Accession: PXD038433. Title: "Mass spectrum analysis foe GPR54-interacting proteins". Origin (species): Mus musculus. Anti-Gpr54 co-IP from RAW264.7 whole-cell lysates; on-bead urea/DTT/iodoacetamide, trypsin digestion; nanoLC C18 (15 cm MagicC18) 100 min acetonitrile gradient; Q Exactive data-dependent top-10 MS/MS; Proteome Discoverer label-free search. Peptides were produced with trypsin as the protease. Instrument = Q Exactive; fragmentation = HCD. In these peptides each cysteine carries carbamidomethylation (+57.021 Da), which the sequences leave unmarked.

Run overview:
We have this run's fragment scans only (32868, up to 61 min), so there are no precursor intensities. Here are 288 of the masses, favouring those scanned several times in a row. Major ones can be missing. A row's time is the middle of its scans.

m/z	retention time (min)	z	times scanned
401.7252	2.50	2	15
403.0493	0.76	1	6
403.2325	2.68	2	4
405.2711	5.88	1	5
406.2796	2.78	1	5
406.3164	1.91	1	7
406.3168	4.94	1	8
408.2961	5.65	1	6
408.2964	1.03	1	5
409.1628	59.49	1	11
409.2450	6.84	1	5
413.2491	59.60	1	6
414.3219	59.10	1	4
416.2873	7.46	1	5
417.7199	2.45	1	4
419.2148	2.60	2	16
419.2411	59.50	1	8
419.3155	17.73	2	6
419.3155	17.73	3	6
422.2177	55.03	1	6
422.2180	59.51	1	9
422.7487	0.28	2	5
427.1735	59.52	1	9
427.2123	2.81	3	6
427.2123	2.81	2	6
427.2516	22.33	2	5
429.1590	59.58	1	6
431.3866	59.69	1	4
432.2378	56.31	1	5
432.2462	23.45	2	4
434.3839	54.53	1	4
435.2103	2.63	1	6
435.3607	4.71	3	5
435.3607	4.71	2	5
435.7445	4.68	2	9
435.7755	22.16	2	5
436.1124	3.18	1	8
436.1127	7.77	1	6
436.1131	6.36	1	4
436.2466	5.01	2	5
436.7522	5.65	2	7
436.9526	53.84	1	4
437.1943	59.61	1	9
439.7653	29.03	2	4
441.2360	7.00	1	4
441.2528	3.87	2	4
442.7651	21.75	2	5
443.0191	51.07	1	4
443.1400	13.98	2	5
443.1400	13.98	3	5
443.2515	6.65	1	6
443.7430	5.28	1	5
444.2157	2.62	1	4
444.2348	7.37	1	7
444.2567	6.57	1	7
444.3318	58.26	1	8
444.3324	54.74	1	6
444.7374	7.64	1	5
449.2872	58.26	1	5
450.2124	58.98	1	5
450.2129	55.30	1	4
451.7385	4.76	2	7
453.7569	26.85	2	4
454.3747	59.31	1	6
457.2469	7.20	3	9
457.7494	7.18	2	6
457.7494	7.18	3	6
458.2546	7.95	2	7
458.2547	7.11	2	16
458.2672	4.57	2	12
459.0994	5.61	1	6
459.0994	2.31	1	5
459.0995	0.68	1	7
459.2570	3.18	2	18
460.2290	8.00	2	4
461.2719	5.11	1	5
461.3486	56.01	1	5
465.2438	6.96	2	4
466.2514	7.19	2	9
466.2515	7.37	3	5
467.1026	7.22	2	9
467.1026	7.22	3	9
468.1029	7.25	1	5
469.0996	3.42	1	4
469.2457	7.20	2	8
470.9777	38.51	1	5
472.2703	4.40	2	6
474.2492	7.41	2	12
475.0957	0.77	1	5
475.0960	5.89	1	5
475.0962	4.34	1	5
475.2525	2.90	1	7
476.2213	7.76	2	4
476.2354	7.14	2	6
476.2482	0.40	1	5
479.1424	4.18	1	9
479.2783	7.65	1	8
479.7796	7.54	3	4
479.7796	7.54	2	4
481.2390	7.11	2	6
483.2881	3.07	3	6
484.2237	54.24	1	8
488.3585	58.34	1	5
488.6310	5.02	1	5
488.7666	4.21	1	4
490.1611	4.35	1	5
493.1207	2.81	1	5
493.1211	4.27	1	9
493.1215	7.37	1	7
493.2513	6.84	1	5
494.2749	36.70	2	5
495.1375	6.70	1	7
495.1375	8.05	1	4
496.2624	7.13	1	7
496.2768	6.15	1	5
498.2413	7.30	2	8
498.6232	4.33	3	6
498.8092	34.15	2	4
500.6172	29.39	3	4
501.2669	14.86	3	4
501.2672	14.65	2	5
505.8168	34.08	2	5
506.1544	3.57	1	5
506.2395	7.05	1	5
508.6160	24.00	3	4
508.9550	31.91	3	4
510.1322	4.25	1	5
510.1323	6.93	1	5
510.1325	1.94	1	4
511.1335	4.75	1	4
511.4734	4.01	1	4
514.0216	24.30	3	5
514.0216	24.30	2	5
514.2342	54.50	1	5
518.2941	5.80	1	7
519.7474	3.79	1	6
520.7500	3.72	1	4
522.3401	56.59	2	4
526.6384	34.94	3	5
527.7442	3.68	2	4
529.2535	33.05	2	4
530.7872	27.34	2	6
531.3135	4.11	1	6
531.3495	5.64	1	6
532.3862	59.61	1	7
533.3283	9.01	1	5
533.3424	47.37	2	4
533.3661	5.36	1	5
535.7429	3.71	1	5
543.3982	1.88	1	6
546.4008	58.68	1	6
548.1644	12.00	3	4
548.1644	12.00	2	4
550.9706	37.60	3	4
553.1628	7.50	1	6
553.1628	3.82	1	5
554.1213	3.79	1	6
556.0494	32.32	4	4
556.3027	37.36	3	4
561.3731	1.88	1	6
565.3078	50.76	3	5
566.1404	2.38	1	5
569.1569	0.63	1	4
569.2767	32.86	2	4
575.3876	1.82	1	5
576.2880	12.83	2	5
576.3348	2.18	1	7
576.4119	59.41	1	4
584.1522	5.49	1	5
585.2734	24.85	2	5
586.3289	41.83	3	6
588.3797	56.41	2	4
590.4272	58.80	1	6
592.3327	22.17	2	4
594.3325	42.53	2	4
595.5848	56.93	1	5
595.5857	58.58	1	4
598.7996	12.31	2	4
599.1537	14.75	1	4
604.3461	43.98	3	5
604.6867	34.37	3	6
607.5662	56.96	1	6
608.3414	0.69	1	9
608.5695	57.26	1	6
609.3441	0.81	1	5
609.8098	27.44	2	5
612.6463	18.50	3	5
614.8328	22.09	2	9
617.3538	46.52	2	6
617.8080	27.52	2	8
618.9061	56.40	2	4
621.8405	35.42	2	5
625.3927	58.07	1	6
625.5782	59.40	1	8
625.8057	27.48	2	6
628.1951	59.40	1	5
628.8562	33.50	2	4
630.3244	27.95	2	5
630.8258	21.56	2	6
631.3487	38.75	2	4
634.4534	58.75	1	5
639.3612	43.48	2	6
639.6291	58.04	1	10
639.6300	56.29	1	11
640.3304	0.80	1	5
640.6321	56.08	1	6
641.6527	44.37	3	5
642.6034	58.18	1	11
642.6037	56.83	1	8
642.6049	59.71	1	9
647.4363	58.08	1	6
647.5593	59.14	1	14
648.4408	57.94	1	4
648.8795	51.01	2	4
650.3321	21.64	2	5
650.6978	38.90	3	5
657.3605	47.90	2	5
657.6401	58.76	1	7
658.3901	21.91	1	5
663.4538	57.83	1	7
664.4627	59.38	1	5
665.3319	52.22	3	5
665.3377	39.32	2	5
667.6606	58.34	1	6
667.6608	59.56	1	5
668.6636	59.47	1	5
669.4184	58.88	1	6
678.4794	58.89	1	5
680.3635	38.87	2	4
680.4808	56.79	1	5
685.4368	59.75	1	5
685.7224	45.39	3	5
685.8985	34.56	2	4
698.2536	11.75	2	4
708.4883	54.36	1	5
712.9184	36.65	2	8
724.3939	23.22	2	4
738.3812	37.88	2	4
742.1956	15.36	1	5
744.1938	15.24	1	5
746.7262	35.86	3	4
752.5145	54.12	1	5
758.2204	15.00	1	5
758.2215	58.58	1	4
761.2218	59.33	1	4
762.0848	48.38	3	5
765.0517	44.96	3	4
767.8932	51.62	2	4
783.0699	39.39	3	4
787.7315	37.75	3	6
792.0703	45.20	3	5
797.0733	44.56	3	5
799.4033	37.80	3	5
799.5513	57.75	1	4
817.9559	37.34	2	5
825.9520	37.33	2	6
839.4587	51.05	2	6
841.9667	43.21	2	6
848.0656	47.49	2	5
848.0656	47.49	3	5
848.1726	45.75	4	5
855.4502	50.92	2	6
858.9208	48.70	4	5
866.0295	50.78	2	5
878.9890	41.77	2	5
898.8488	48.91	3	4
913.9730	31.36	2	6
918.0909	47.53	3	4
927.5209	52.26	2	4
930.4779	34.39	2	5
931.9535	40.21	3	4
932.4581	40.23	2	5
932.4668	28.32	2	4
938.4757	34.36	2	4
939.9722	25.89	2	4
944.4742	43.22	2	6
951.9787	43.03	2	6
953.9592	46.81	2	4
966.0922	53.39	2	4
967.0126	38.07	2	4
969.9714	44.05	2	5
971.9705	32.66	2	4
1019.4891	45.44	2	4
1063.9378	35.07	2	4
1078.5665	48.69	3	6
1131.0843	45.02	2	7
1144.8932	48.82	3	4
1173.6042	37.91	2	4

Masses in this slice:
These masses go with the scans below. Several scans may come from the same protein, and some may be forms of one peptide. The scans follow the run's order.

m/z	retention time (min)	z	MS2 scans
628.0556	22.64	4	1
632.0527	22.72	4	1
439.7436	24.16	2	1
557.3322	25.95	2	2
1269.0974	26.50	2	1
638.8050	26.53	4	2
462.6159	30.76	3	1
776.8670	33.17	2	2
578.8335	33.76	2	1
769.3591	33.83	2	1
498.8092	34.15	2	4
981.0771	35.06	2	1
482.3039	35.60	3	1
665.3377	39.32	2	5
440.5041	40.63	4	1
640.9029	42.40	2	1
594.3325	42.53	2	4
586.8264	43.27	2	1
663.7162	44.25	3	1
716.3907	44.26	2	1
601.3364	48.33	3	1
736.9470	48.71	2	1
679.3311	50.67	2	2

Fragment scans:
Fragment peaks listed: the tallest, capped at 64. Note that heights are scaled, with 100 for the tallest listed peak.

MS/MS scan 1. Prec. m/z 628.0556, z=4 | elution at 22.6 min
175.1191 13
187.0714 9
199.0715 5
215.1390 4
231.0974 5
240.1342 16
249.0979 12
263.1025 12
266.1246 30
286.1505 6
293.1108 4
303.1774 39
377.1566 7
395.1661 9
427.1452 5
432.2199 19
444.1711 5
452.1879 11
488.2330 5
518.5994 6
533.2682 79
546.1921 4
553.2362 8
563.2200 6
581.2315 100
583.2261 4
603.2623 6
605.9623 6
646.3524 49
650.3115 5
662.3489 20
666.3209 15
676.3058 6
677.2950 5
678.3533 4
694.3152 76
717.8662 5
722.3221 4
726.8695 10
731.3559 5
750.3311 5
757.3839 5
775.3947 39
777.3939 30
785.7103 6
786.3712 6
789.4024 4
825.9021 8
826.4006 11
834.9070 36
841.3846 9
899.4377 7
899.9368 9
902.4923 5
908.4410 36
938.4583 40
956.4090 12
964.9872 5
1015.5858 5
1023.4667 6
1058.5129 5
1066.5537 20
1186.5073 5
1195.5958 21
Proposed peptide: HQEGEIFDTEKEKYEITEQR [0.99]
Protein: Large ribosomal subunit protein eL6 (Rpl6, P47911)
Assigned peaks:
ion	m/z
b5	581.2315
y4	533.2682
b6	694.3152
y5	646.3524
y7	938.4583
y6	775.3947
y2	303.1774
y13²⁺	834.9070
y14²⁺	908.4410
b2	266.1246
y12²⁺	777.3939
y9	1195.5958
y8	1066.5537
y10²⁺	662.3489
y3	432.2199
a6	666.3209
y1	175.1191
internal-FD	263.1025
b8	956.4090
b2-NH3	249.0979
b4	452.1879
y13-NH3²⁺	826.4006
y11²⁺	726.8695
y14-NH3²⁺	899.9368
b3	395.1661
internal-EG	187.0714
b7	841.3846
y13-H2O²⁺	825.9021
a5	553.2362
b3-H2O	377.1566
y14-H2O²⁺	899.4377
y14³⁺	605.9623
b13²⁺	786.3712
b6-H2O	676.3058
b5-H2O	563.2200
y2-NH3	286.1505
y12³⁺	518.5994
y11-H2O²⁺	717.8662
y6-H2O	757.3839
internal-TEKE	488.2330
internal-TE	231.0974
b6-NH3	677.2950
y15²⁺	964.9872
b10	1186.5073
internal-QEGE	444.1711
internal-IT	215.1390
b12²⁺	722.3221
internal-YE	293.1108

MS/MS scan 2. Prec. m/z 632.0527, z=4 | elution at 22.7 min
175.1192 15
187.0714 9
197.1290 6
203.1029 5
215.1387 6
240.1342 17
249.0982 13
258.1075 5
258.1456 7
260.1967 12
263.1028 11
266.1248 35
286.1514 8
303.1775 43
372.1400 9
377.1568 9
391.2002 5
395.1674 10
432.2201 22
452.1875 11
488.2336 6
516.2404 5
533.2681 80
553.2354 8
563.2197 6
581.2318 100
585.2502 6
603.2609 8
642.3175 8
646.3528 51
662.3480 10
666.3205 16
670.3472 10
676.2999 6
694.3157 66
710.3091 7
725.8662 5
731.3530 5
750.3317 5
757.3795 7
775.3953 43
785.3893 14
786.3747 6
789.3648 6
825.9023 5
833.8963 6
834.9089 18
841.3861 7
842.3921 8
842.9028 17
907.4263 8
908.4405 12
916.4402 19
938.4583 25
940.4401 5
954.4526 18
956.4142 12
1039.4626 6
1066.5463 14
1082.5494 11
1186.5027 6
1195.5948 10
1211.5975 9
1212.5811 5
Proposed peptide: unknown

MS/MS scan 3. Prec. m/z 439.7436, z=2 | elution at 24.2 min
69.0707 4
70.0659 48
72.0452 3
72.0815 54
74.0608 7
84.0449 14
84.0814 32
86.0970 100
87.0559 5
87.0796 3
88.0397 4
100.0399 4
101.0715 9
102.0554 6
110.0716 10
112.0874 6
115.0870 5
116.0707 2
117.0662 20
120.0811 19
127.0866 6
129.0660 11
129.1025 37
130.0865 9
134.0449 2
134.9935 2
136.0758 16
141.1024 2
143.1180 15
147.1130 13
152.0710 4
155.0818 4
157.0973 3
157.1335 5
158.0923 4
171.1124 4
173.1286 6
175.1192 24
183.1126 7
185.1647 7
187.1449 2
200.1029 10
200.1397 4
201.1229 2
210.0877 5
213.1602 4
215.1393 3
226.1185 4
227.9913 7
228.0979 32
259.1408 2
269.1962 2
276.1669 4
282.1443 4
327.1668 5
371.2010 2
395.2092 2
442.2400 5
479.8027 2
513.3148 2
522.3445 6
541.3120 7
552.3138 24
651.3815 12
Proposed peptide: [Formyl]-AQVIYTR [0.90]
Protein: Small ribosomal subunit protein eS25 (Rps25, P62852)
Assigned peaks:
ion	m/z
immonium L/I	86.0970
immonium V	72.0815
b2	228.0979
y1	175.1192
y4	552.3138
immonium Y	136.0758
immonium Q-NH3	84.0449
y5	651.3815
a2	200.1029
immonium Q	101.0715
immonium T	74.0608
internal-VI-CO	185.1647
immonium R-NH3	112.0874
b3	327.1668
b2-H2O	210.0877
y2	276.1669
internal-VI	213.1602
y1-NH3	158.0923
b1	100.0399
a1	72.0452
y2-NH3	259.1408

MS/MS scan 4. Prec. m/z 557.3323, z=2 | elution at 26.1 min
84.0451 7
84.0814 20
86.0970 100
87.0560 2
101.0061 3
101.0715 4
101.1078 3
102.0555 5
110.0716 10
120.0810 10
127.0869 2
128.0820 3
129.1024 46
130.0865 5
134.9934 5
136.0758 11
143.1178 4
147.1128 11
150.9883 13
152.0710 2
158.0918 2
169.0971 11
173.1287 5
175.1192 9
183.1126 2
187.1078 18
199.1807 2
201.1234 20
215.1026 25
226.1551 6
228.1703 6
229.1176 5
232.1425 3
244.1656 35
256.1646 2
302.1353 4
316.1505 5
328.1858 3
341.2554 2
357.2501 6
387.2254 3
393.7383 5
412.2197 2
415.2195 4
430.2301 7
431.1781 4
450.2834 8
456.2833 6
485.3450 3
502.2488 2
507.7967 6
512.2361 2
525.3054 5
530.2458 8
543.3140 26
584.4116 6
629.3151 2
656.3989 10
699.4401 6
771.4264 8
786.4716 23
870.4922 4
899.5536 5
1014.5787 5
Proposed peptide: VDISDVKIPK [0.99]
Protein: Large ribosomal subunit protein eL6 (Rpl6, P47911)
Assigned peaks:
ion	m/z
immonium L/I	86.0970
y1-H2O	129.1024
y2	244.1656
b2	215.1026
y7	786.4716
immonium K-NH3	84.0814
internal-IS	201.1234
a2	187.1078
y1	147.1128
y8²⁺	450.2834
b5	530.2458
internal-SDVK	430.2301
y2-H2O	226.1551
internal-VK	228.1703
y3	357.2501
y6	699.4401
y5	584.4116
internal-DVKI	456.2833
y9²⁺	507.7967
y1-NH3	130.0865
y7²⁺	393.7383
y9	1014.5787
internal-IS-CO	173.1287
internal-DIS	316.1505
y8	899.5536
internal-DI	229.1176
b4	415.2195
b8	870.4922
internal-DISD	431.1781
internal-SDV	302.1353
y4	485.3450
a4	387.2254
b3	328.1858
immonium K	101.1078
b6	629.3151
internal-VKI	341.2554
a5	502.2488
b5-H2O	512.2361
internal-IS-H2O	183.1126

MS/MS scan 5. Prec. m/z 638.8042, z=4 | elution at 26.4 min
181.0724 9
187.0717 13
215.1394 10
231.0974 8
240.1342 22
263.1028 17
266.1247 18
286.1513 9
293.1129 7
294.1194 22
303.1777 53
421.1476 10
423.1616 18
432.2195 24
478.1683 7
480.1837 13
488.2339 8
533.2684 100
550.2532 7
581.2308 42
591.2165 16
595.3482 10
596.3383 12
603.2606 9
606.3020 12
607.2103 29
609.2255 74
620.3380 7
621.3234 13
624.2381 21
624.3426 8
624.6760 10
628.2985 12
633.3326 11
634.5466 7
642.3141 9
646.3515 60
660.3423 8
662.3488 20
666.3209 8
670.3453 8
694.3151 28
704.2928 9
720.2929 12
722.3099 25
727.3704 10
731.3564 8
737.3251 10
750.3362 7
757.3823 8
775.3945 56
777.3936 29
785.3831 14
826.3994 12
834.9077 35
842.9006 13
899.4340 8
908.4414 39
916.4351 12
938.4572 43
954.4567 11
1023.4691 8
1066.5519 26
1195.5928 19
Against scan 1, this peptide measures about 42.99 Da heavier. Recurring here: scan 1's y6, y7, y8, y9, y10²⁺, y12²⁺, y13²⁺ and y14²⁺. Moved by the same mass: that scan's b5 to 624.2381, b6 to 737.3251.
Proposed peptide: [Carbamyl]-HQEGEIFDTEKEKYEITEQR [0.80]
Protein: Large ribosomal subunit protein eL6 (Rpl6, P47911), if the peptide is right
Assigned peaks:
ion	m/z
y4	533.2684
y5	646.3515
y6	775.3945
y2	303.1777
y7	938.4572
y14²⁺	908.4414
y13²⁺	834.9077
b5-NH3	607.2103
y12²⁺	777.3936
y8	1066.5519
y3	432.2195
b5	624.2381
y10²⁺	662.3488
y9	1195.5928
internal-FD	263.1028
internal-EG	187.0717
y13-NH3²⁺	826.3994
b6-NH3	720.2929
b6	737.3251
b3-NH3	421.1476
internal-IT	215.1394
b1	181.0724
y2-NH3	286.1513
internal-TE	231.0974
y14-H2O²⁺	899.4340
y6-H2O	757.3823
internal-TEKE	488.2339
internal-YE	293.1129
precursor-NH3⁴⁺	634.5466
b4-NH3	478.1683
internal-EKYE	550.2532

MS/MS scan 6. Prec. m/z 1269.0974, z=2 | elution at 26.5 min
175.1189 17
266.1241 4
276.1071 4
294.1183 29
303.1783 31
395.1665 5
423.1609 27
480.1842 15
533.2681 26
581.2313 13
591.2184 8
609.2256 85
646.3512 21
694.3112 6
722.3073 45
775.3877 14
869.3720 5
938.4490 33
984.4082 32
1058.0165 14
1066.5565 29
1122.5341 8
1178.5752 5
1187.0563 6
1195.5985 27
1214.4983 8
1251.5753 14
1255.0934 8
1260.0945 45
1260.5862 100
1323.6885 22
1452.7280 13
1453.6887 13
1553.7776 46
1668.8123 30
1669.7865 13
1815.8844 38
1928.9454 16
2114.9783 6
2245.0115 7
Against scan 1, this peptide measures about 27.99 Da heavier. Recurring here: that scan's y1, y2, y4, y5, y6, y7, y8 and y9. Moved by the same mass: scan 1's b2 to 294.1183, b3 to 423.1609, b4 to 480.1842, b5 to 609.2256, b6 to 722.3073.
Proposed peptide: [Formyl]-HQEGEIFDTEKEKYEITEQR [0.90]
Protein: Large ribosomal subunit protein eL6 (Rpl6, P47911)
Assigned peaks:
ion	m/z
precursor-NH3²⁺	1260.5862
b5	609.2256
y12	1553.7776
b6	722.3073
precursor-H2O²⁺	1260.0945
y14	1815.8844
y7	938.4490
b8	984.4082
y2	303.1783
y13	1668.8123
y8	1066.5565
b2	294.1183
y9	1195.5985
b3	423.1609
y4	533.2681
y10	1323.6885
y5	646.3512
y1	175.1189
y15	1928.9454
b4	480.1842
y17²⁺	1058.0165
y6	775.3877
y11	1452.7280
a5	581.2313
y18²⁺	1122.5341
b5-H2O	591.2184
b10	1214.4983
a6	694.3112
y9-NH3	1178.5752
a3	395.1665
b7	869.3720
b2-H2O	276.1071
a2	266.1241

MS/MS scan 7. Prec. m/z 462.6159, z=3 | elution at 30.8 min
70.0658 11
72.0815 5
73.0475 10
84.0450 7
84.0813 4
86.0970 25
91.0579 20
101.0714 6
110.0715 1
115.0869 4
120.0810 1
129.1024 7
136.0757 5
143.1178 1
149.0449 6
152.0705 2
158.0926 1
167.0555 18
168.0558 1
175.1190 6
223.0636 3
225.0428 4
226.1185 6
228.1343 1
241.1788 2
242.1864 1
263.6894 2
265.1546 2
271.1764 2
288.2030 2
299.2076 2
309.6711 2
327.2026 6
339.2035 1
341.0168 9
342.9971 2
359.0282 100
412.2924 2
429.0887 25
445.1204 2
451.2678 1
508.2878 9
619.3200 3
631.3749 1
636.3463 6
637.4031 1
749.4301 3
Proposed peptide: IKAVPQLQGYLR [0.99]
Protein: Large ribosomal subunit protein eL6 (Rpl6, P47911)
Assigned peaks:
ion	m/z
immonium L/I	86.0970
immonium P	70.0658
y4	508.2878
immonium Q-NH3	84.0450
y1	175.1190
y5	636.3463
immonium Q	101.0714
immonium Y	136.0757
immonium V	72.0815
immonium K-NH3	84.0813
y6	749.4301
y5-NH3	619.3200
b4	412.2924
y2	288.2030
y2-NH3	271.1764
internal-KAV	299.2076
b6	637.4031
b2	242.1864
y1-NH3	158.0926
internal-PQL	339.2035
y3	451.2678

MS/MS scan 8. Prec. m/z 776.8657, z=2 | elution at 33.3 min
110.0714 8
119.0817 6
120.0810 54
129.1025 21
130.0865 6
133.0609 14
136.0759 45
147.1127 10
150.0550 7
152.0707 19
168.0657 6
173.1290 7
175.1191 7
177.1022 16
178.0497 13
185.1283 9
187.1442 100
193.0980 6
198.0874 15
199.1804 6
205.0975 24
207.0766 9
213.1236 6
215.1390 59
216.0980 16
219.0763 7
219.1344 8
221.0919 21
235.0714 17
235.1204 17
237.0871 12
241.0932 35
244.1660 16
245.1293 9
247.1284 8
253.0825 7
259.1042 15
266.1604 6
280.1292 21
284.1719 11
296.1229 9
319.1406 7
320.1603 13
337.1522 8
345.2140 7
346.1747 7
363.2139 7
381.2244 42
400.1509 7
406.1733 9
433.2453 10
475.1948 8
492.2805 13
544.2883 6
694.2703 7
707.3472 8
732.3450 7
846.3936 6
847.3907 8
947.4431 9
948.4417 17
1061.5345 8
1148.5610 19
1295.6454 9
Proposed peptide: [Carbamyl]-SQFSLTNGMYPHK [0.90]
Protein: Large ribosomal subunit protein eL6 (Rpl6, P47911)
Assigned peaks:
ion	m/z
immonium F	120.0810
immonium Y	136.0759
y3	381.2244
b2-H2O	241.0932
y1-H2O	129.1025
b2	259.1042
y2	284.1719
y1	147.1127
y8	947.4431
b3	406.1733
b4-H2O	475.1948
immonium H	110.0714
y3-H2O	363.2139
y6	732.3450
y4	544.2883
y7	846.3936
y1-NH3	130.0865
y2-H2O	266.1604

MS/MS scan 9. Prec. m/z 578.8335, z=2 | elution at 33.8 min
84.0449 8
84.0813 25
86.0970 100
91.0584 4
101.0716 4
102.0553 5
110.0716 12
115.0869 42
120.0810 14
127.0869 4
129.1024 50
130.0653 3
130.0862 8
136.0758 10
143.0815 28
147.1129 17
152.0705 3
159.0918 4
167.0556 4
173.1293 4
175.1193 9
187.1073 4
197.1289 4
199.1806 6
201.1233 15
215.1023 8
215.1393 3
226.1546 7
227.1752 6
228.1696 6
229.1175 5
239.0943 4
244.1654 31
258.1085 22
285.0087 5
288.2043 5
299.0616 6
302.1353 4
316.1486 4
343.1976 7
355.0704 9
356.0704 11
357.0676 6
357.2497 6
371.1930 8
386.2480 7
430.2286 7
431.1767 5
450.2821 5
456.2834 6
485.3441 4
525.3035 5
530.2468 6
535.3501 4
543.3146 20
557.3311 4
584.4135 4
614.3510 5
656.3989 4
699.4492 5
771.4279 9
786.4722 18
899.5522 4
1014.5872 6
Relative to scan 4, the neutral mass is about 43.00 Da heavier. The peaks in common include that scan's y2, y3, y4, y5, y7, y8, y8²⁺ and y9. Shifted by that mass: scan 4's b2 to 258.1085, b3 to 371.1930.
Proposed peptide: [Carbamyl]-VDISDVKIPK [0.85]
Protein: Large ribosomal subunit protein eL6 (Rpl6, P47911)
Assigned peaks:
ion	m/z
immonium L/I	86.0970
y1-H2O	129.1024
a1	115.0869
y2	244.1654
b1	143.0815
immonium K-NH3	84.0813
b2	258.1085
y7	786.4722
y1	147.1129
internal-IS	201.1233
b3	371.1930
internal-DV	215.1023
y1-NH3	130.0862
a3	343.1976
y2-H2O	226.1546
internal-SDVK	430.2286
y3	357.2497
internal-VK	228.1696
y9	1014.5872
internal-DVKI	456.2834
y8²⁺	450.2821
internal-DISD	431.1767
internal-DI	229.1175
internal-SDV	302.1353
internal-IS-CO	173.1293
internal-DIS	316.1486
internal-DV-CO	187.1073
y5	584.4135
y8	899.5522
y4	485.3441

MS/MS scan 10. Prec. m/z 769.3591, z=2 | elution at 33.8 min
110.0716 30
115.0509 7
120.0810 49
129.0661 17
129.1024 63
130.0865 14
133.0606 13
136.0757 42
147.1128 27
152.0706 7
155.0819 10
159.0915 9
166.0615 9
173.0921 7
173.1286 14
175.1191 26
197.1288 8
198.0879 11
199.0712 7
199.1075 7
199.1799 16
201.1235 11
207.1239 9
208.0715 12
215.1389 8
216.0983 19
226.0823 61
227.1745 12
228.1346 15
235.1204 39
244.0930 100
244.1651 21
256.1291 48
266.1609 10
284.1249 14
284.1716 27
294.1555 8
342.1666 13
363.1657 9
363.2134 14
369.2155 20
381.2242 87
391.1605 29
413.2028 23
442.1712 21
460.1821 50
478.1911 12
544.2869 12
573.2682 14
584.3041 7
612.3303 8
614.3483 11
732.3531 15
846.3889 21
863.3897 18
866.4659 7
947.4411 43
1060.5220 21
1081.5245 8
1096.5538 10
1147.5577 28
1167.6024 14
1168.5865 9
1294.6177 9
Against scan 8, the neutral mass is about 15.01 Da lighter. The peaks in common include scan 8's y1, y2, y3, y4, y6, y7 and y8. Shifted by that mass: scan 8's b2 to 244.0930, b3 to 391.1605.
Proposed peptide: [Formyl]-SQFSLTNGMYPHK [0.90]
Protein: Large ribosomal subunit protein eL6 (Rpl6, P47911)
Assigned peaks:
ion	m/z
b2	244.0930
y3	381.2242
y1-H2O	129.1024
b2-H2O	226.0823
b4-H2O	460.1821
immonium F	120.0810
y8	947.4411
immonium Y	136.0757
internal-PH	235.1204
immonium H	110.0716
b3	391.1605
y10	1147.5577
y2	284.1716
y1	147.1128
y9	1060.5220
y7	846.3889
a2	216.0983
b8	863.3897
y6	732.3531
y1-NH3	130.0865
internal-SL-CO	173.1286
y3-H2O	363.2134
b5-H2O	573.2682
b4	478.1911
y4	544.2869
internal-SL	201.1235
y2-H2O	266.1609
y11	1294.6177
internal-PH-CO	207.1239
a3	363.1657
internal-LT-H2O	197.1288
internal-LT	215.1389

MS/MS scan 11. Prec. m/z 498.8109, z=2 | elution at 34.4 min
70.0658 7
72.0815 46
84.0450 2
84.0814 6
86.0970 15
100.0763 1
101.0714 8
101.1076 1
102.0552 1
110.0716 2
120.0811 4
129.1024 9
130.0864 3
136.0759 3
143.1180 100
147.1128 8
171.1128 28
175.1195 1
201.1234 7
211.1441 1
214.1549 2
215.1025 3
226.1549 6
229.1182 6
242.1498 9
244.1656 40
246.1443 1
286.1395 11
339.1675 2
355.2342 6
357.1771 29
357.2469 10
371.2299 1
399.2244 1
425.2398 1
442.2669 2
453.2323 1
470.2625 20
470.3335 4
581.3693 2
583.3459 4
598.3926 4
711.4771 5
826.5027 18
Proposed peptide: AVDLQILPK [0.99]
Protein: Large ribosomal subunit protein eL6 (Rpl6, P47911)
Assigned peaks:
ion	m/z
a2	143.1180
immonium V	72.0815
y2	244.1656
internal-DLQ	357.1771
b2	171.1128
internal-DLQI	470.2625
y7	826.5027
immonium L/I	86.0970
b3	286.1395
y3	357.2469
y1-H2O	129.1024
internal-LQ	242.1498
immonium Q	101.0714
y1	147.1128
internal-DL-CO	201.1234
immonium P	70.0658
y2-H2O	226.1549
internal-LQI	355.2342
immonium K-NH3	84.0814
internal-DL	229.1182
y6	711.4771
y5	598.3926
y4	470.3335
internal-VD	215.1025
y1-NH3	130.0864
internal-LQ-CO	214.1549
immonium Q-NH3	84.0450
y5-NH3	581.3693
b4	399.2244
immonium K	101.1076
internal-LP	211.1441
a4	371.2299

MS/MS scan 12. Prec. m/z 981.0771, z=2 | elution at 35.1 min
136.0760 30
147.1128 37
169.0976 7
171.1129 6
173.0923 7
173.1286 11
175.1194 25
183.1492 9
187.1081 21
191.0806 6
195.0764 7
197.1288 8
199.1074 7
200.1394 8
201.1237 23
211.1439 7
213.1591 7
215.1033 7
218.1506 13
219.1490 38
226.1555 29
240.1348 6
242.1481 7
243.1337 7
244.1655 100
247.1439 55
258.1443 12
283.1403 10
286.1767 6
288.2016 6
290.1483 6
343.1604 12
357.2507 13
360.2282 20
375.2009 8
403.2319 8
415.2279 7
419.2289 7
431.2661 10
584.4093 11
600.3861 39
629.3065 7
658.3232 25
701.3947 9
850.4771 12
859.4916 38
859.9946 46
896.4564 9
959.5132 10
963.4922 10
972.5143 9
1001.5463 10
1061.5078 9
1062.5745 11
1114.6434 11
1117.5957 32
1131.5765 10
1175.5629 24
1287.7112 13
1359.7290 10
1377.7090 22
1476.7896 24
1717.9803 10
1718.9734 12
Relative to scan 4, the neutral mass is about 847.49 Da heavier. Shared peaks include scan 4's y1, y2, y3 and y5. Shifted by that mass: that scan's b2 to 1062.5745 (b10 here), b5 to 1377.7090 (b13 here), b6 to 1476.7896 (b14 here), b8 to 1717.9803 (b16 here).
Proposed peptide: FVIATSTKVDISDVKIPK [0.99]
Protein: Large ribosomal subunit protein eL6 (Rpl6, P47911)
Assigned peaks:
ion	m/z
y2	244.1655
b2	247.1439
b16²⁺ M+1	859.9946
a2	219.1490
b16²⁺	859.4916
y1	147.1128
y2-H2O	226.1555
b14	1476.7896
b13	1377.7090
b3	360.2282
y3	357.2507
b16 M+1	1718.9734
b16-H2O²⁺	850.4771
b10	1062.5745
y5	584.4093
b13-H2O	1359.7290
b16	1717.9803
b4	431.2661
internal-IAT	286.1767

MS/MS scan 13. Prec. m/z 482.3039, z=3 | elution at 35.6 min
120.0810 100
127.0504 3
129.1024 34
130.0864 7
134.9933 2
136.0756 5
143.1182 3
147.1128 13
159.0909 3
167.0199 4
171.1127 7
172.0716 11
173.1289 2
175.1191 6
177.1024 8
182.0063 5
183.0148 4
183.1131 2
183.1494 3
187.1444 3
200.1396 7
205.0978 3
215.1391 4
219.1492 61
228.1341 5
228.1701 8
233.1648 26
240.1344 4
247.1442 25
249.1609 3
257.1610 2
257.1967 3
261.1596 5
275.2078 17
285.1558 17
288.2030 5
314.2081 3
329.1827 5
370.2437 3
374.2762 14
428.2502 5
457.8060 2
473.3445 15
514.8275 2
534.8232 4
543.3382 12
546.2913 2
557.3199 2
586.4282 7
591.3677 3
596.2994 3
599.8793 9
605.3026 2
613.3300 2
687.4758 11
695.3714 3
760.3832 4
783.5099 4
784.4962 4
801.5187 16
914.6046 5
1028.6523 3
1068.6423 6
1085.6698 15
Proposed peptide: VFIGNLNTLVVKK [0.99]
Protein: Heterogeneous nuclear ribonucleoproteins C1/C2 (Hnrnpc, Q9Z204)
Assigned peaks:
ion	m/z
immonium F	120.0810
a2	219.1492
y1-H2O	129.1024
internal-FI-CO	233.1648
b2	247.1442
internal-IGN	285.1558
y2	275.2078
y7	801.5187
y10	1085.6698
y4	473.3445
y3	374.2762
y1	147.1128
y10²⁺	543.3382
internal-GN	172.0716
y6	687.4758
y11²⁺	599.8793
internal-VK	228.1701
y5	586.4282
internal-NL-CO	200.1396
y1-NH3	130.0864
internal-IG	171.1127
y10-NH3	1068.6423
internal-FI	261.1596
y8	914.6046
internal-NTLV	428.2502
internal-NL	228.1341
internal-LNT	329.1827
y7-NH3	784.4962
y10-NH3²⁺	534.8232
internal-TL	215.1391
y7-H2O	783.5099
y2-H2O	257.1967
y11-NH3²⁺	591.3677
internal-TL-CO	187.1444
y9	1028.6523
internal-TLV	314.2081
internal-IG-CO	143.1182
y9²⁺	514.8275
y8²⁺	457.8060

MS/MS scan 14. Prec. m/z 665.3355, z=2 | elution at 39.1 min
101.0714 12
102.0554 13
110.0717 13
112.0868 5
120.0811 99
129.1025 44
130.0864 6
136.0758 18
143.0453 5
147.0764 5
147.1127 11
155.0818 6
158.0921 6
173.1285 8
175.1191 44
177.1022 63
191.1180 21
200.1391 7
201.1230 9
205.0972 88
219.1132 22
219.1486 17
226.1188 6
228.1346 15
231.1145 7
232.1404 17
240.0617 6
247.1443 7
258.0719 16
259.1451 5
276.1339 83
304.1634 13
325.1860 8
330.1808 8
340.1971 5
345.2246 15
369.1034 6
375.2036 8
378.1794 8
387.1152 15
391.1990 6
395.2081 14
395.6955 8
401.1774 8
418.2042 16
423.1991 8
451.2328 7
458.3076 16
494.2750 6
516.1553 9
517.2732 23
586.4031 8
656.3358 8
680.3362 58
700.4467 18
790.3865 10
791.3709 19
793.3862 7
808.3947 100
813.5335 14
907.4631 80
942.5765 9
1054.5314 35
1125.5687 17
Proposed peptide: GFAFVQYVNER [0.99]
Protein: Heterogeneous nuclear ribonucleoproteins C1/C2 (Hnrnpc, Q9Z204)
Assigned peaks:
ion	m/z
y6	808.3947
immonium F	120.0811
b2	205.0972
b3	276.1339
y7	907.4631
a2	177.1022
y5	680.3362
y1	175.1191
y8	1054.5314
y4	517.2732
internal-FA	219.1132
internal-FA-CO	191.1180
y6-NH3	791.3709
immonium Y	136.0758
y9	1125.5687
internal-FV-CO	219.1486
y3	418.2042
internal-VQ	228.1346
a4	395.2081
immonium E	102.0554
y2	304.1634
immonium Q	101.0714
y6-H2O	790.3865
y6-H2O²⁺	395.6955
y3-NH3	401.1774
internal-FVQ	375.2036
b4	423.1991
internal-FV	247.1443
internal-VQ-CO	200.1391
internal-VQY	391.1990
y1-NH3	158.0921
immonium R-NH3	112.0868

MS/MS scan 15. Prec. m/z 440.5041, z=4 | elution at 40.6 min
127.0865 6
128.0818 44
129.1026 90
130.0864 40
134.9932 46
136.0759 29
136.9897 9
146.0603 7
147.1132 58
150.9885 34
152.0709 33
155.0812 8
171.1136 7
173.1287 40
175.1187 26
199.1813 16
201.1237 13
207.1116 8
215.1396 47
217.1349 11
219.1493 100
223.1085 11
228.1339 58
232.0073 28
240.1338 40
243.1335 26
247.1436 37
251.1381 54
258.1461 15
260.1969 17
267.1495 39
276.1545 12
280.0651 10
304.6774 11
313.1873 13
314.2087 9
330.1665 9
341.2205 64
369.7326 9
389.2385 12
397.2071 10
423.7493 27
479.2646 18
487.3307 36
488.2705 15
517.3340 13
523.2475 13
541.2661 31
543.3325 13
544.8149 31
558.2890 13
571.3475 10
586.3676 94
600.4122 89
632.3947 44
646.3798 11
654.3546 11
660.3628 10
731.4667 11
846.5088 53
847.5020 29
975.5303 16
Proposed peptide: QKVDSLLESLEKIEK [0.99]
Protein: Heterogeneous nuclear ribonucleoproteins C1/C2 (Hnrnpc, Q9Z204)
Assigned peaks:
ion	m/z
y1-H2O	129.1026
y1	147.1132
b2-NH3	240.1338
y1-NH3	130.0864
y9²⁺	544.8149
b5-NH3	541.2661
y7²⁺	423.7493
y8-H2O²⁺	479.2646
y8	975.5303
y2-H2O	258.1461
y8²⁺	488.2705
b5	558.2890
y4	517.3340
y3	389.2385
y2	276.1545
b6-NH3	654.3546
y5	646.3798
internal-LES	330.1665
internal-SLL	314.2087

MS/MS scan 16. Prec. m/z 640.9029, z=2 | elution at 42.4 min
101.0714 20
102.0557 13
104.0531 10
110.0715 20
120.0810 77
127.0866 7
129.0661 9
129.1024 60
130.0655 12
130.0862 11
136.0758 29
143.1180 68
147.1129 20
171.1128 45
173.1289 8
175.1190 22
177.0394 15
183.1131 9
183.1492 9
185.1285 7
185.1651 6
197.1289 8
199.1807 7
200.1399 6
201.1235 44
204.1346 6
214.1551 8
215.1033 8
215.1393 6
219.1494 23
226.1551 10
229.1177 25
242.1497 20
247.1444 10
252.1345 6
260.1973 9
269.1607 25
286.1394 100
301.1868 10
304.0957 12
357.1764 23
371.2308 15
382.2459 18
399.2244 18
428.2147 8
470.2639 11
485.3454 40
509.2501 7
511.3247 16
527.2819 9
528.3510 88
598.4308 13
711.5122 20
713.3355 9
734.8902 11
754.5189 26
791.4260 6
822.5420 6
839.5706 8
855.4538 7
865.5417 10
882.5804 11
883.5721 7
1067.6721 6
Against scan 11, the neutral mass is about 284.18 Da heavier. Shared peaks include that scan's b2, b3, b4 and y1. Shifted by that mass: scan 11's y2 to 528.3510 (y4 here), y4 to 754.5189 (y6 here), y5 to 882.5804 (y7 here).
Proposed peptide: AVDLQILPK[Carbamyl]IK [0.85]
Protein: Large ribosomal subunit protein eL6 (Rpl6, P47911)
Assigned peaks:
ion	m/z
b3	286.1394
y4	528.3510
a2	143.1180
y1-H2O	129.1024
b2	171.1128
y6	754.5189
internal-DLQ	357.1764
y1	147.1129
immonium Q	101.0714
internal-LPK[Carbamyl]	382.2459
b4	399.2244
y4-NH3	511.3247
a4	371.2308
internal-DLQI	470.2639
y1-NH3	130.0862
y7	882.5804
b5	527.2819
y2	260.1973

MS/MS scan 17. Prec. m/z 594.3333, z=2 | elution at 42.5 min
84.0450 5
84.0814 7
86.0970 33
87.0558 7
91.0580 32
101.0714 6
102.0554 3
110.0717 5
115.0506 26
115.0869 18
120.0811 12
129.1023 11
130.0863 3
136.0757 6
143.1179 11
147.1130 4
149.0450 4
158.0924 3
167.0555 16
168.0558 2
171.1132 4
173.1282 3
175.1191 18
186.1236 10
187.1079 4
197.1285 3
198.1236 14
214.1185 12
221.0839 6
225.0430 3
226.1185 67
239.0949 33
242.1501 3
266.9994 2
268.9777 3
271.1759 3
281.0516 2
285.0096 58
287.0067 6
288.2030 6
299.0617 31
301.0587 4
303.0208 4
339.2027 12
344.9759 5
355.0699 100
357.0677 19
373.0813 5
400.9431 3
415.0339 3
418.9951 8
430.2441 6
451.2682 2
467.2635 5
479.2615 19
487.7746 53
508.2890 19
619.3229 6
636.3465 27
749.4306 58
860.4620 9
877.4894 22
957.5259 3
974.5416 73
Compared with scan 7, this peptide measures about 198.17 Da lighter. Recurring here: scan 7's y1, y2, y3, y4, y5 and y6. Moved by the same mass: scan 7's b4 to 214.1185 (b2 here).
Proposed peptide: [Carbamyl]-AVPQLQGYLR [0.85]
Protein: Large ribosomal subunit protein eL6 (Rpl6, P47911)
Assigned peaks:
ion	m/z
y8	974.5416
internal-PQ	226.1185
y6	749.4306
y8²⁺	487.7746
immonium L/I	86.0970
y5	636.3465
b1	115.0506
y7	877.4894
y8-NH3²⁺	479.2615
y4	508.2890
y1	175.1191
internal-PQ-CO	198.1236
internal-PQL	339.2027
b2	214.1185
a2	186.1236
y7-NH3	860.4620
a1	87.0558
y2	288.2030
immonium Y	136.0757
y5-NH3	619.3229
immonium Q	101.0714
internal-PQLQ	467.2635
immonium Q-NH3	84.0450
internal-QL	242.1501
y2-NH3	271.1759
y1-NH3	158.0924
internal-VP	197.1285
y3	451.2682

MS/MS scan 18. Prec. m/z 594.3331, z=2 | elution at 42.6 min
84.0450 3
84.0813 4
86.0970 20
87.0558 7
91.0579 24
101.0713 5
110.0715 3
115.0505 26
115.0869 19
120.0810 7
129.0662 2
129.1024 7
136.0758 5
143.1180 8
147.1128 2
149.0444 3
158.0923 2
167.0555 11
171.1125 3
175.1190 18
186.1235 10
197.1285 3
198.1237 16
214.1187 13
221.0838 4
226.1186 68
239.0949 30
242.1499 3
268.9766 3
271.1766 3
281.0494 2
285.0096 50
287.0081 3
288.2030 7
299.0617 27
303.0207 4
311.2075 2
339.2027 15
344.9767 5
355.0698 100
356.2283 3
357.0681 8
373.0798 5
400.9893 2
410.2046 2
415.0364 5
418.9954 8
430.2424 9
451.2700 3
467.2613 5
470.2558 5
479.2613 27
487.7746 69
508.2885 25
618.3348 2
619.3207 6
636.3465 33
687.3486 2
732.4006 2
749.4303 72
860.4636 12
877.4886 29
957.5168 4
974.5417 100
Same precursor as scan 17 and at about the same time. Recurring here: scan 17's y2, y3, y4, y5, y6, y7, y8 and y8²⁺.
Proposed peptide: [Carbamyl]-AVPQLQGYLR [0.85]
Protein: Large ribosomal subunit protein eL6 (Rpl6, P47911)
Assigned peaks:
ion	m/z
y8	974.5417
y6	749.4303
y8²⁺	487.7746
internal-PQ	226.1186
y5	636.3465
y7	877.4886
y8-NH3²⁺	479.2613
b1	115.0505
y4	508.2885
immonium L/I	86.0970
y1	175.1190
internal-PQ-CO	198.1237
internal-PQL	339.2027
b2	214.1187
y7-NH3	860.4636
a2	186.1235
y2	288.2030
a1	87.0558
y5-NH3	619.3207
internal-PQLQ	467.2613
immonium Q	101.0713
immonium Y	136.0758
y8-NH3	957.5168
internal-VP	197.1285
y3	451.2700
immonium Q-NH3	84.0450
internal-QL	242.1499
y2-NH3	271.1766
y1-NH3	158.0923
internal-PQLQGY	687.3486
y6-NH3	732.4006

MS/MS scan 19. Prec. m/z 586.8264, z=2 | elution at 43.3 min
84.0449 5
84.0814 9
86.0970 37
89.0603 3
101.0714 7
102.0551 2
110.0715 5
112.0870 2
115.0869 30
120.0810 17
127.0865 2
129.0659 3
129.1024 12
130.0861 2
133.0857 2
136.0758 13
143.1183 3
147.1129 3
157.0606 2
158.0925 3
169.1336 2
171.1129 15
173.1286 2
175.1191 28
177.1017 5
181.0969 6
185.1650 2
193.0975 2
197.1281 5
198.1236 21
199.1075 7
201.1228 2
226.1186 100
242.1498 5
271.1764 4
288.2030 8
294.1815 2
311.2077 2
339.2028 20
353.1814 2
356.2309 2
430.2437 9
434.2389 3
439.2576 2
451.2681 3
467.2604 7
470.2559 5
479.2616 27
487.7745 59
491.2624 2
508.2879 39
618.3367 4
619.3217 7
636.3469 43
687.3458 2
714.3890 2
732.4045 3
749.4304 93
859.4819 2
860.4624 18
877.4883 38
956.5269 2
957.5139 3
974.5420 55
Compared with scan 18, the neutral mass is about 15.01 Da lighter. Recurring here: scan 18's y2, y3, y4, y5, y6, y7, y8 and y8²⁺. Moved by the same mass: scan 18's b2 to 199.1075.
Proposed peptide: [Formyl]-AVPQLQGYLR [0.85]
Protein: Large ribosomal subunit protein eL6 (Rpl6, P47911)
Assigned peaks:
ion	m/z
internal-PQ	226.1186
y6	749.4304
y8²⁺	487.7745
y8	974.5420
y5	636.3469
y4	508.2879
y7	877.4883
immonium L/I	86.0970
y1	175.1191
y8-NH3²⁺	479.2616
internal-PQ-CO	198.1236
internal-PQL	339.2028
y7-NH3	860.4624
a2	171.1129
immonium Y	136.0758
y2	288.2030
y5-NH3	619.3217
internal-PQLQ	467.2604
immonium Q	101.0714
b2	199.1075
b2-H2O	181.0969
internal-QL	242.1498
internal-VP	197.1281
immonium Q-NH3	84.0449
y2-NH3	271.1764
y1-NH3	158.0925
y3	451.2681
y8-NH3	957.5139
y3-NH3	434.2389
y6-NH3	732.4045
internal-VP-CO	169.1336
immonium R-NH3	112.0870
y4-NH3	491.2624
internal-PQLQGY	687.3458

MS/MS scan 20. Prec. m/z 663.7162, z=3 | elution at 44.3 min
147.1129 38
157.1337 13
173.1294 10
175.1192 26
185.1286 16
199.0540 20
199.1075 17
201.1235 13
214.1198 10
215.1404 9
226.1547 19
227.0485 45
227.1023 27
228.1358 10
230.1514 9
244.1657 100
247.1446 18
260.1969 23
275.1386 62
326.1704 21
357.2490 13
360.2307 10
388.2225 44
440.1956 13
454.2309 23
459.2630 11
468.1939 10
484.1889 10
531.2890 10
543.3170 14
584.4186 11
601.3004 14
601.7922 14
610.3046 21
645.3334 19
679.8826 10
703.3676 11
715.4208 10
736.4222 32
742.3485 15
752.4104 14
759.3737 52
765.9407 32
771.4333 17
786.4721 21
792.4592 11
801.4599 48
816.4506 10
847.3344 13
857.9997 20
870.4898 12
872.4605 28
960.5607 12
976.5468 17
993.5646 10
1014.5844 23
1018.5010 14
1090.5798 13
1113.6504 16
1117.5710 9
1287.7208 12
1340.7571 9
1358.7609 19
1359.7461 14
Against scan 12, this peptide measures about 27.99 Da heavier. Shared peaks include scan 12's y1, y2, y3 and y5. Shifted by that mass: scan 12's b2 to 275.1386, b3 to 388.2225, b4 to 459.2630, b10 to 1090.5798.
Proposed peptide: [Formyl]-FVIATSTKVDISDVKIPK [0.85]
Protein: Large ribosomal subunit protein eL6 (Rpl6, P47911)
Assigned peaks:
ion	m/z
y2	244.1657
b2	275.1386
y15²⁺	801.4599
b3	388.2225
y1	147.1129
y14²⁺	765.9407
y9	1014.5844
y7	786.4721
y16²⁺	857.9997
y2-H2O	226.1547
a2	247.1446
y10	1113.6504
internal-IA	185.1286
b10	1090.5798
y3	357.2490
internal-IS	201.1235
internal-IA-CO	157.1337
b13²⁺	703.3676
y15-H2O²⁺	792.4592
y5	584.4186
b4	459.2630
a3	360.2307
y13²⁺	715.4208
internal-IS-CO	173.1294
internal-TK	230.1514

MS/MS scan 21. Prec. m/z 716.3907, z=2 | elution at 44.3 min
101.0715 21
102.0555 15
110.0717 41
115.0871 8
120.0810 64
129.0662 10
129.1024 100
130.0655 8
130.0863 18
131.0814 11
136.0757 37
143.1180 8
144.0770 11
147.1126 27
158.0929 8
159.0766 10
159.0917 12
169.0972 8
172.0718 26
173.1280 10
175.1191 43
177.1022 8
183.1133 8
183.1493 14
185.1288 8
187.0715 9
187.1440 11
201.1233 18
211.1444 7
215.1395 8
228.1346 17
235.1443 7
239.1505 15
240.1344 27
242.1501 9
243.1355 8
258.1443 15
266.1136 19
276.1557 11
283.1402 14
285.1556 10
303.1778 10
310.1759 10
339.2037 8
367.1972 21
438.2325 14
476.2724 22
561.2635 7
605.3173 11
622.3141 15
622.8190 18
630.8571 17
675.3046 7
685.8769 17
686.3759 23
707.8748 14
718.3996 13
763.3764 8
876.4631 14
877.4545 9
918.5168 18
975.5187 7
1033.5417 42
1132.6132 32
Proposed peptide: [Carbamyl]-QKVDSLLESLEK [0.90]
Protein: Heterogeneous nuclear ribonucleoproteins C1/C2 (Hnrnpc, Q9Z204)
Assigned peaks:
ion	m/z
y1-H2O	129.1024
y9	1033.5417
y10	1132.6132
y1	147.1126
b1	172.0718
y4	476.2724
immonium Q	101.0715
y8	918.5168
y1-NH3	130.0863
y11²⁺	630.8571
y2-H2O	258.1443
immonium E	102.0555
precursor-NH3²⁺	707.8748
b2-NH3	283.1402
y6	718.3996
a1	144.0770
y5	605.3173
y2	276.1557

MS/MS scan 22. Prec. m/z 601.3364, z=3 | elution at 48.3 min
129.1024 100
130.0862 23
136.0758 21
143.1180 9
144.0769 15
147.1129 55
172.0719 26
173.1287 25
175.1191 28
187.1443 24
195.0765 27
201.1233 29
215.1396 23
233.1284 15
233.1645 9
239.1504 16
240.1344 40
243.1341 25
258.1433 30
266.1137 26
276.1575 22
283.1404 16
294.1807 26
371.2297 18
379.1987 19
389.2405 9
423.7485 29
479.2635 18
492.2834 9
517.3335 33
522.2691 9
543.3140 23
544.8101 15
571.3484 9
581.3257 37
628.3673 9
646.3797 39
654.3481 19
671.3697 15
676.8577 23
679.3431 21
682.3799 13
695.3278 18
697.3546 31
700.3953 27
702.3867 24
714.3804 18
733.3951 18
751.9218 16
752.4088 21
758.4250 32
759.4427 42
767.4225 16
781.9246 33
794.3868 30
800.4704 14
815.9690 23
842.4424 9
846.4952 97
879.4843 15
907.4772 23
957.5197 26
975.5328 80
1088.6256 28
Against scan 15, the neutral mass is about 43.00 Da heavier. Recurring here: that scan's y1, y2, y3, y4, y5, y7²⁺, y8 and y9²⁺.
Proposed peptide: [Carbamyl]-QKVDSLLESLEKIEK [0.85]
Protein: Heterogeneous nuclear ribonucleoproteins C1/C2 (Hnrnpc, Q9Z204)
Assigned peaks:
ion	m/z
y1-H2O	129.1024
y7	846.4952
y8	975.5328
y1	147.1129
y5	646.3797
y4	517.3335
b6-NH3	697.3546
y2-H2O	258.1433
internal-SL	201.1233
y7²⁺	423.7485
y9	1088.6256
y8-H2O	957.5197
b1	172.0719
internal-LE	243.1341
internal-SL-CO	173.1287
y12²⁺	702.3867
y1-NH3	130.0862
internal-LE-CO	215.1396
y14²⁺	815.9690
y2	276.1575
y3-H2O	371.2297
y8-H2O²⁺	479.2635
b6	714.3804
b2-NH3	283.1404
y13²⁺	751.9218
a1	144.0769
y9²⁺	544.8101
y3	389.2405
b9²⁺	522.2691
y5-H2O	628.3673

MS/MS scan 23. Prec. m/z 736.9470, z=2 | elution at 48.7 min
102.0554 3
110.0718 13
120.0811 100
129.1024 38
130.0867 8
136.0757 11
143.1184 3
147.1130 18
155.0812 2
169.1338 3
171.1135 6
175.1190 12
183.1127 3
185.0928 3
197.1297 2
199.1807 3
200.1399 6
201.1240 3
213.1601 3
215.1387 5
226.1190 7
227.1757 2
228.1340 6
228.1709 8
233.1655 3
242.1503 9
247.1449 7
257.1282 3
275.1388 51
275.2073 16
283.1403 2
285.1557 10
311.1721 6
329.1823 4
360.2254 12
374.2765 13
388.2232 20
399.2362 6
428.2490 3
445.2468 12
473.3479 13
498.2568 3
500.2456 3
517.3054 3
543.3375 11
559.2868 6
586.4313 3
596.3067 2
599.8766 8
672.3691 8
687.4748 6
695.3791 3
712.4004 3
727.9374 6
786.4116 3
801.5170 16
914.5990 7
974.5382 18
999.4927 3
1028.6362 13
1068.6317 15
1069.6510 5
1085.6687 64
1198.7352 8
Relative to scan 13, the neutral mass is about 27.99 Da heavier. Recurring here: that scan's y5, y6, y7, y8, y9, y10, y10²⁺ and y11²⁺. Shifted by that mass: scan 13's b2 to 275.1388.
Proposed peptide: [Formyl]-VFIGNLNTLVVKK [0.90]
Protein: Heterogeneous nuclear ribonucleoproteins C1/C2 (Hnrnpc, Q9Z204)
Assigned peaks:
ion	m/z
immonium F	120.0811
y10	1085.6687
b2	275.1388
y1-H2O	129.1024
b3	388.2232
y1	147.1130
y2	275.2073
y7	801.5170
y10-NH3	1068.6317
y4	473.3479
y3	374.2765
y9	1028.6362
b4	445.2468
a3	360.2254
y10²⁺	543.3375
internal-IGN	285.1557
y1-NH3	130.0867
b6	672.3691
y11	1198.7352
internal-VK	228.1709
y11²⁺	599.8766
y8	914.5990
a2	247.1449
b5	559.2868
internal-NL-CO	200.1399
internal-LNT-H2O	311.1721
precursor-H2O²⁺	727.9374
internal-NL	228.1340
y6	687.4748
internal-IG	171.1135
internal-TL	215.1387
internal-LNT	329.1823
internal-NTLV	428.2490
b2-H2O	257.1282
y5	586.4313
internal-IG-CO	143.1184
b7	786.4116
internal-LV	213.1601
internal-TL-H2O	197.1297

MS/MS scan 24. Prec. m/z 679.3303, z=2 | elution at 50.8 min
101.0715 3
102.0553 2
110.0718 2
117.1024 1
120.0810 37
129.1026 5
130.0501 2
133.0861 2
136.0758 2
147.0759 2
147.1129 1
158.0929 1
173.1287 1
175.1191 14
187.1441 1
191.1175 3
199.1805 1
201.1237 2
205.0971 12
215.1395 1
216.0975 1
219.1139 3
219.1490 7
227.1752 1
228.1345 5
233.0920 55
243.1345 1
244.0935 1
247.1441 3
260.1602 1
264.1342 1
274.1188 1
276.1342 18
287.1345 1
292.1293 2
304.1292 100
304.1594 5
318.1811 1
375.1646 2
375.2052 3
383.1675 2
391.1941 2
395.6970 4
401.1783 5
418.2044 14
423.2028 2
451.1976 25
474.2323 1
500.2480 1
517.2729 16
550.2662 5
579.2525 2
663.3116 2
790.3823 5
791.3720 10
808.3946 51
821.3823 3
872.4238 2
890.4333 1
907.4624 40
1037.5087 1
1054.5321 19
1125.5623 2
Relative to scan 14, the neutral mass is about 27.99 Da heavier. Shared peaks include scan 14's y1, y2, y3, y4, y6, y7, y8 and y9. Shifted by that mass: scan 14's b2 to 233.0920, b3 to 304.1292, b4 to 451.1976.
Proposed peptide: [Formyl]-GFAFVQYVNER [0.90]
Protein: Heterogeneous nuclear ribonucleoproteins C1/C2 (Hnrnpc, Q9Z204)
Assigned peaks:
ion	m/z
b3	304.1292
b2	233.0920
y6	808.3946
y7	907.4624
immonium F	120.0810
b4	451.1976
y8	1054.5321
a3	276.1342
y4	517.2729
y3	418.2044
y1	175.1191
a2	205.0971
y6-NH3	791.3720
internal-FV-CO	219.1490
y2	304.1594
y6-H2O	790.3823
y3-NH3	401.1783
internal-VQ	228.1345
b5	550.2662
y6-H2O²⁺	395.6970
internal-FV	247.1441
immonium Q	101.0715
internal-FA	219.1139
internal-FA-CO	191.1175
internal-FVQ	375.2052
y5-NH3	663.3116
a4	423.2028
internal-QY	292.1293
immonium Y	136.0758
immonium E	102.0553
y9	1125.5623
y1-NH3	158.0929
y8-NH3	1037.5087
y4-NH3	500.2480
internal-NE	244.0935
y2-NH3	287.1345
internal-QY-CO	264.1342
internal-NE-CO	216.0975
y7-NH3	890.4333
internal-AFV	318.1811

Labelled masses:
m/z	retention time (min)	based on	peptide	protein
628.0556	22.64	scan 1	HQEGEIFDTEKEKYEITEQR	Rpl6
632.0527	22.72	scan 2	unlabelled	-
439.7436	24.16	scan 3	[Formyl]-AQVIYTR	Rps25
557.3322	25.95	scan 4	VDISDVKIPK	Rpl6
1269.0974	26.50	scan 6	[Formyl]-HQEGEIFDTEKEKYEITEQR	Rpl6
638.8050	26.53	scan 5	[Carbamyl]-HQEGEIFDTEKEKYEITEQR (uncertain)	Rpl6, if the peptide is right
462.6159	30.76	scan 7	IKAVPQLQGYLR	Rpl6
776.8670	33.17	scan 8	[Carbamyl]-SQFSLTNGMYPHK	Rpl6
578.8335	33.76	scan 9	[Carbamyl]-VDISDVKIPK	Rpl6
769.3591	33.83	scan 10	[Formyl]-SQFSLTNGMYPHK	Rpl6
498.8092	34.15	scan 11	AVDLQILPK	Rpl6
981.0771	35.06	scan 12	FVIATSTKVDISDVKIPK	Rpl6
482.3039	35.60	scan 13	VFIGNLNTLVVKK	Hnrnpc
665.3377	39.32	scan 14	GFAFVQYVNER	Hnrnpc
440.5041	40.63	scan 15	QKVDSLLESLEKIEK	Hnrnpc
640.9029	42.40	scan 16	AVDLQILPK[Carbamyl]IK	Rpl6
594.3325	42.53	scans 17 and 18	[Carbamyl]-AVPQLQGYLR	Rpl6
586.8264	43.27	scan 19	[Formyl]-AVPQLQGYLR	Rpl6
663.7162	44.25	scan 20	[Formyl]-FVIATSTKVDISDVKIPK	Rpl6
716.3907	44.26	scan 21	[Carbamyl]-QKVDSLLESLEK	Hnrnpc
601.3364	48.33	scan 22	[Carbamyl]-QKVDSLLESLEKIEK	Hnrnpc
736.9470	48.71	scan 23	[Formyl]-VFIGNLNTLVVKK	Hnrnpc
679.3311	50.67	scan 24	[Formyl]-GFAFVQYVNER	Hnrnpc

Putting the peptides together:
- Scans 1, 4, 6, 7, 8, 9, 10, 11, 12, 16, 17, 18, 19 and 20: 8 peptides of Large ribosomal subunit protein eL6 (Rpl6, P47911). These scans cover residues 201-218, 235-254 and 260-293 of its 296 residues. Scan 5 may belong here too.
- Scans 13, 14, 15, 21, 22, 23 and 24: 4 peptides of Heterogeneous nuclear ribonucleoproteins C1/C2 (Hnrnpc, Q9Z204). These scans cover residues 18-30, 51-61 and 206-220 of its 313 residues.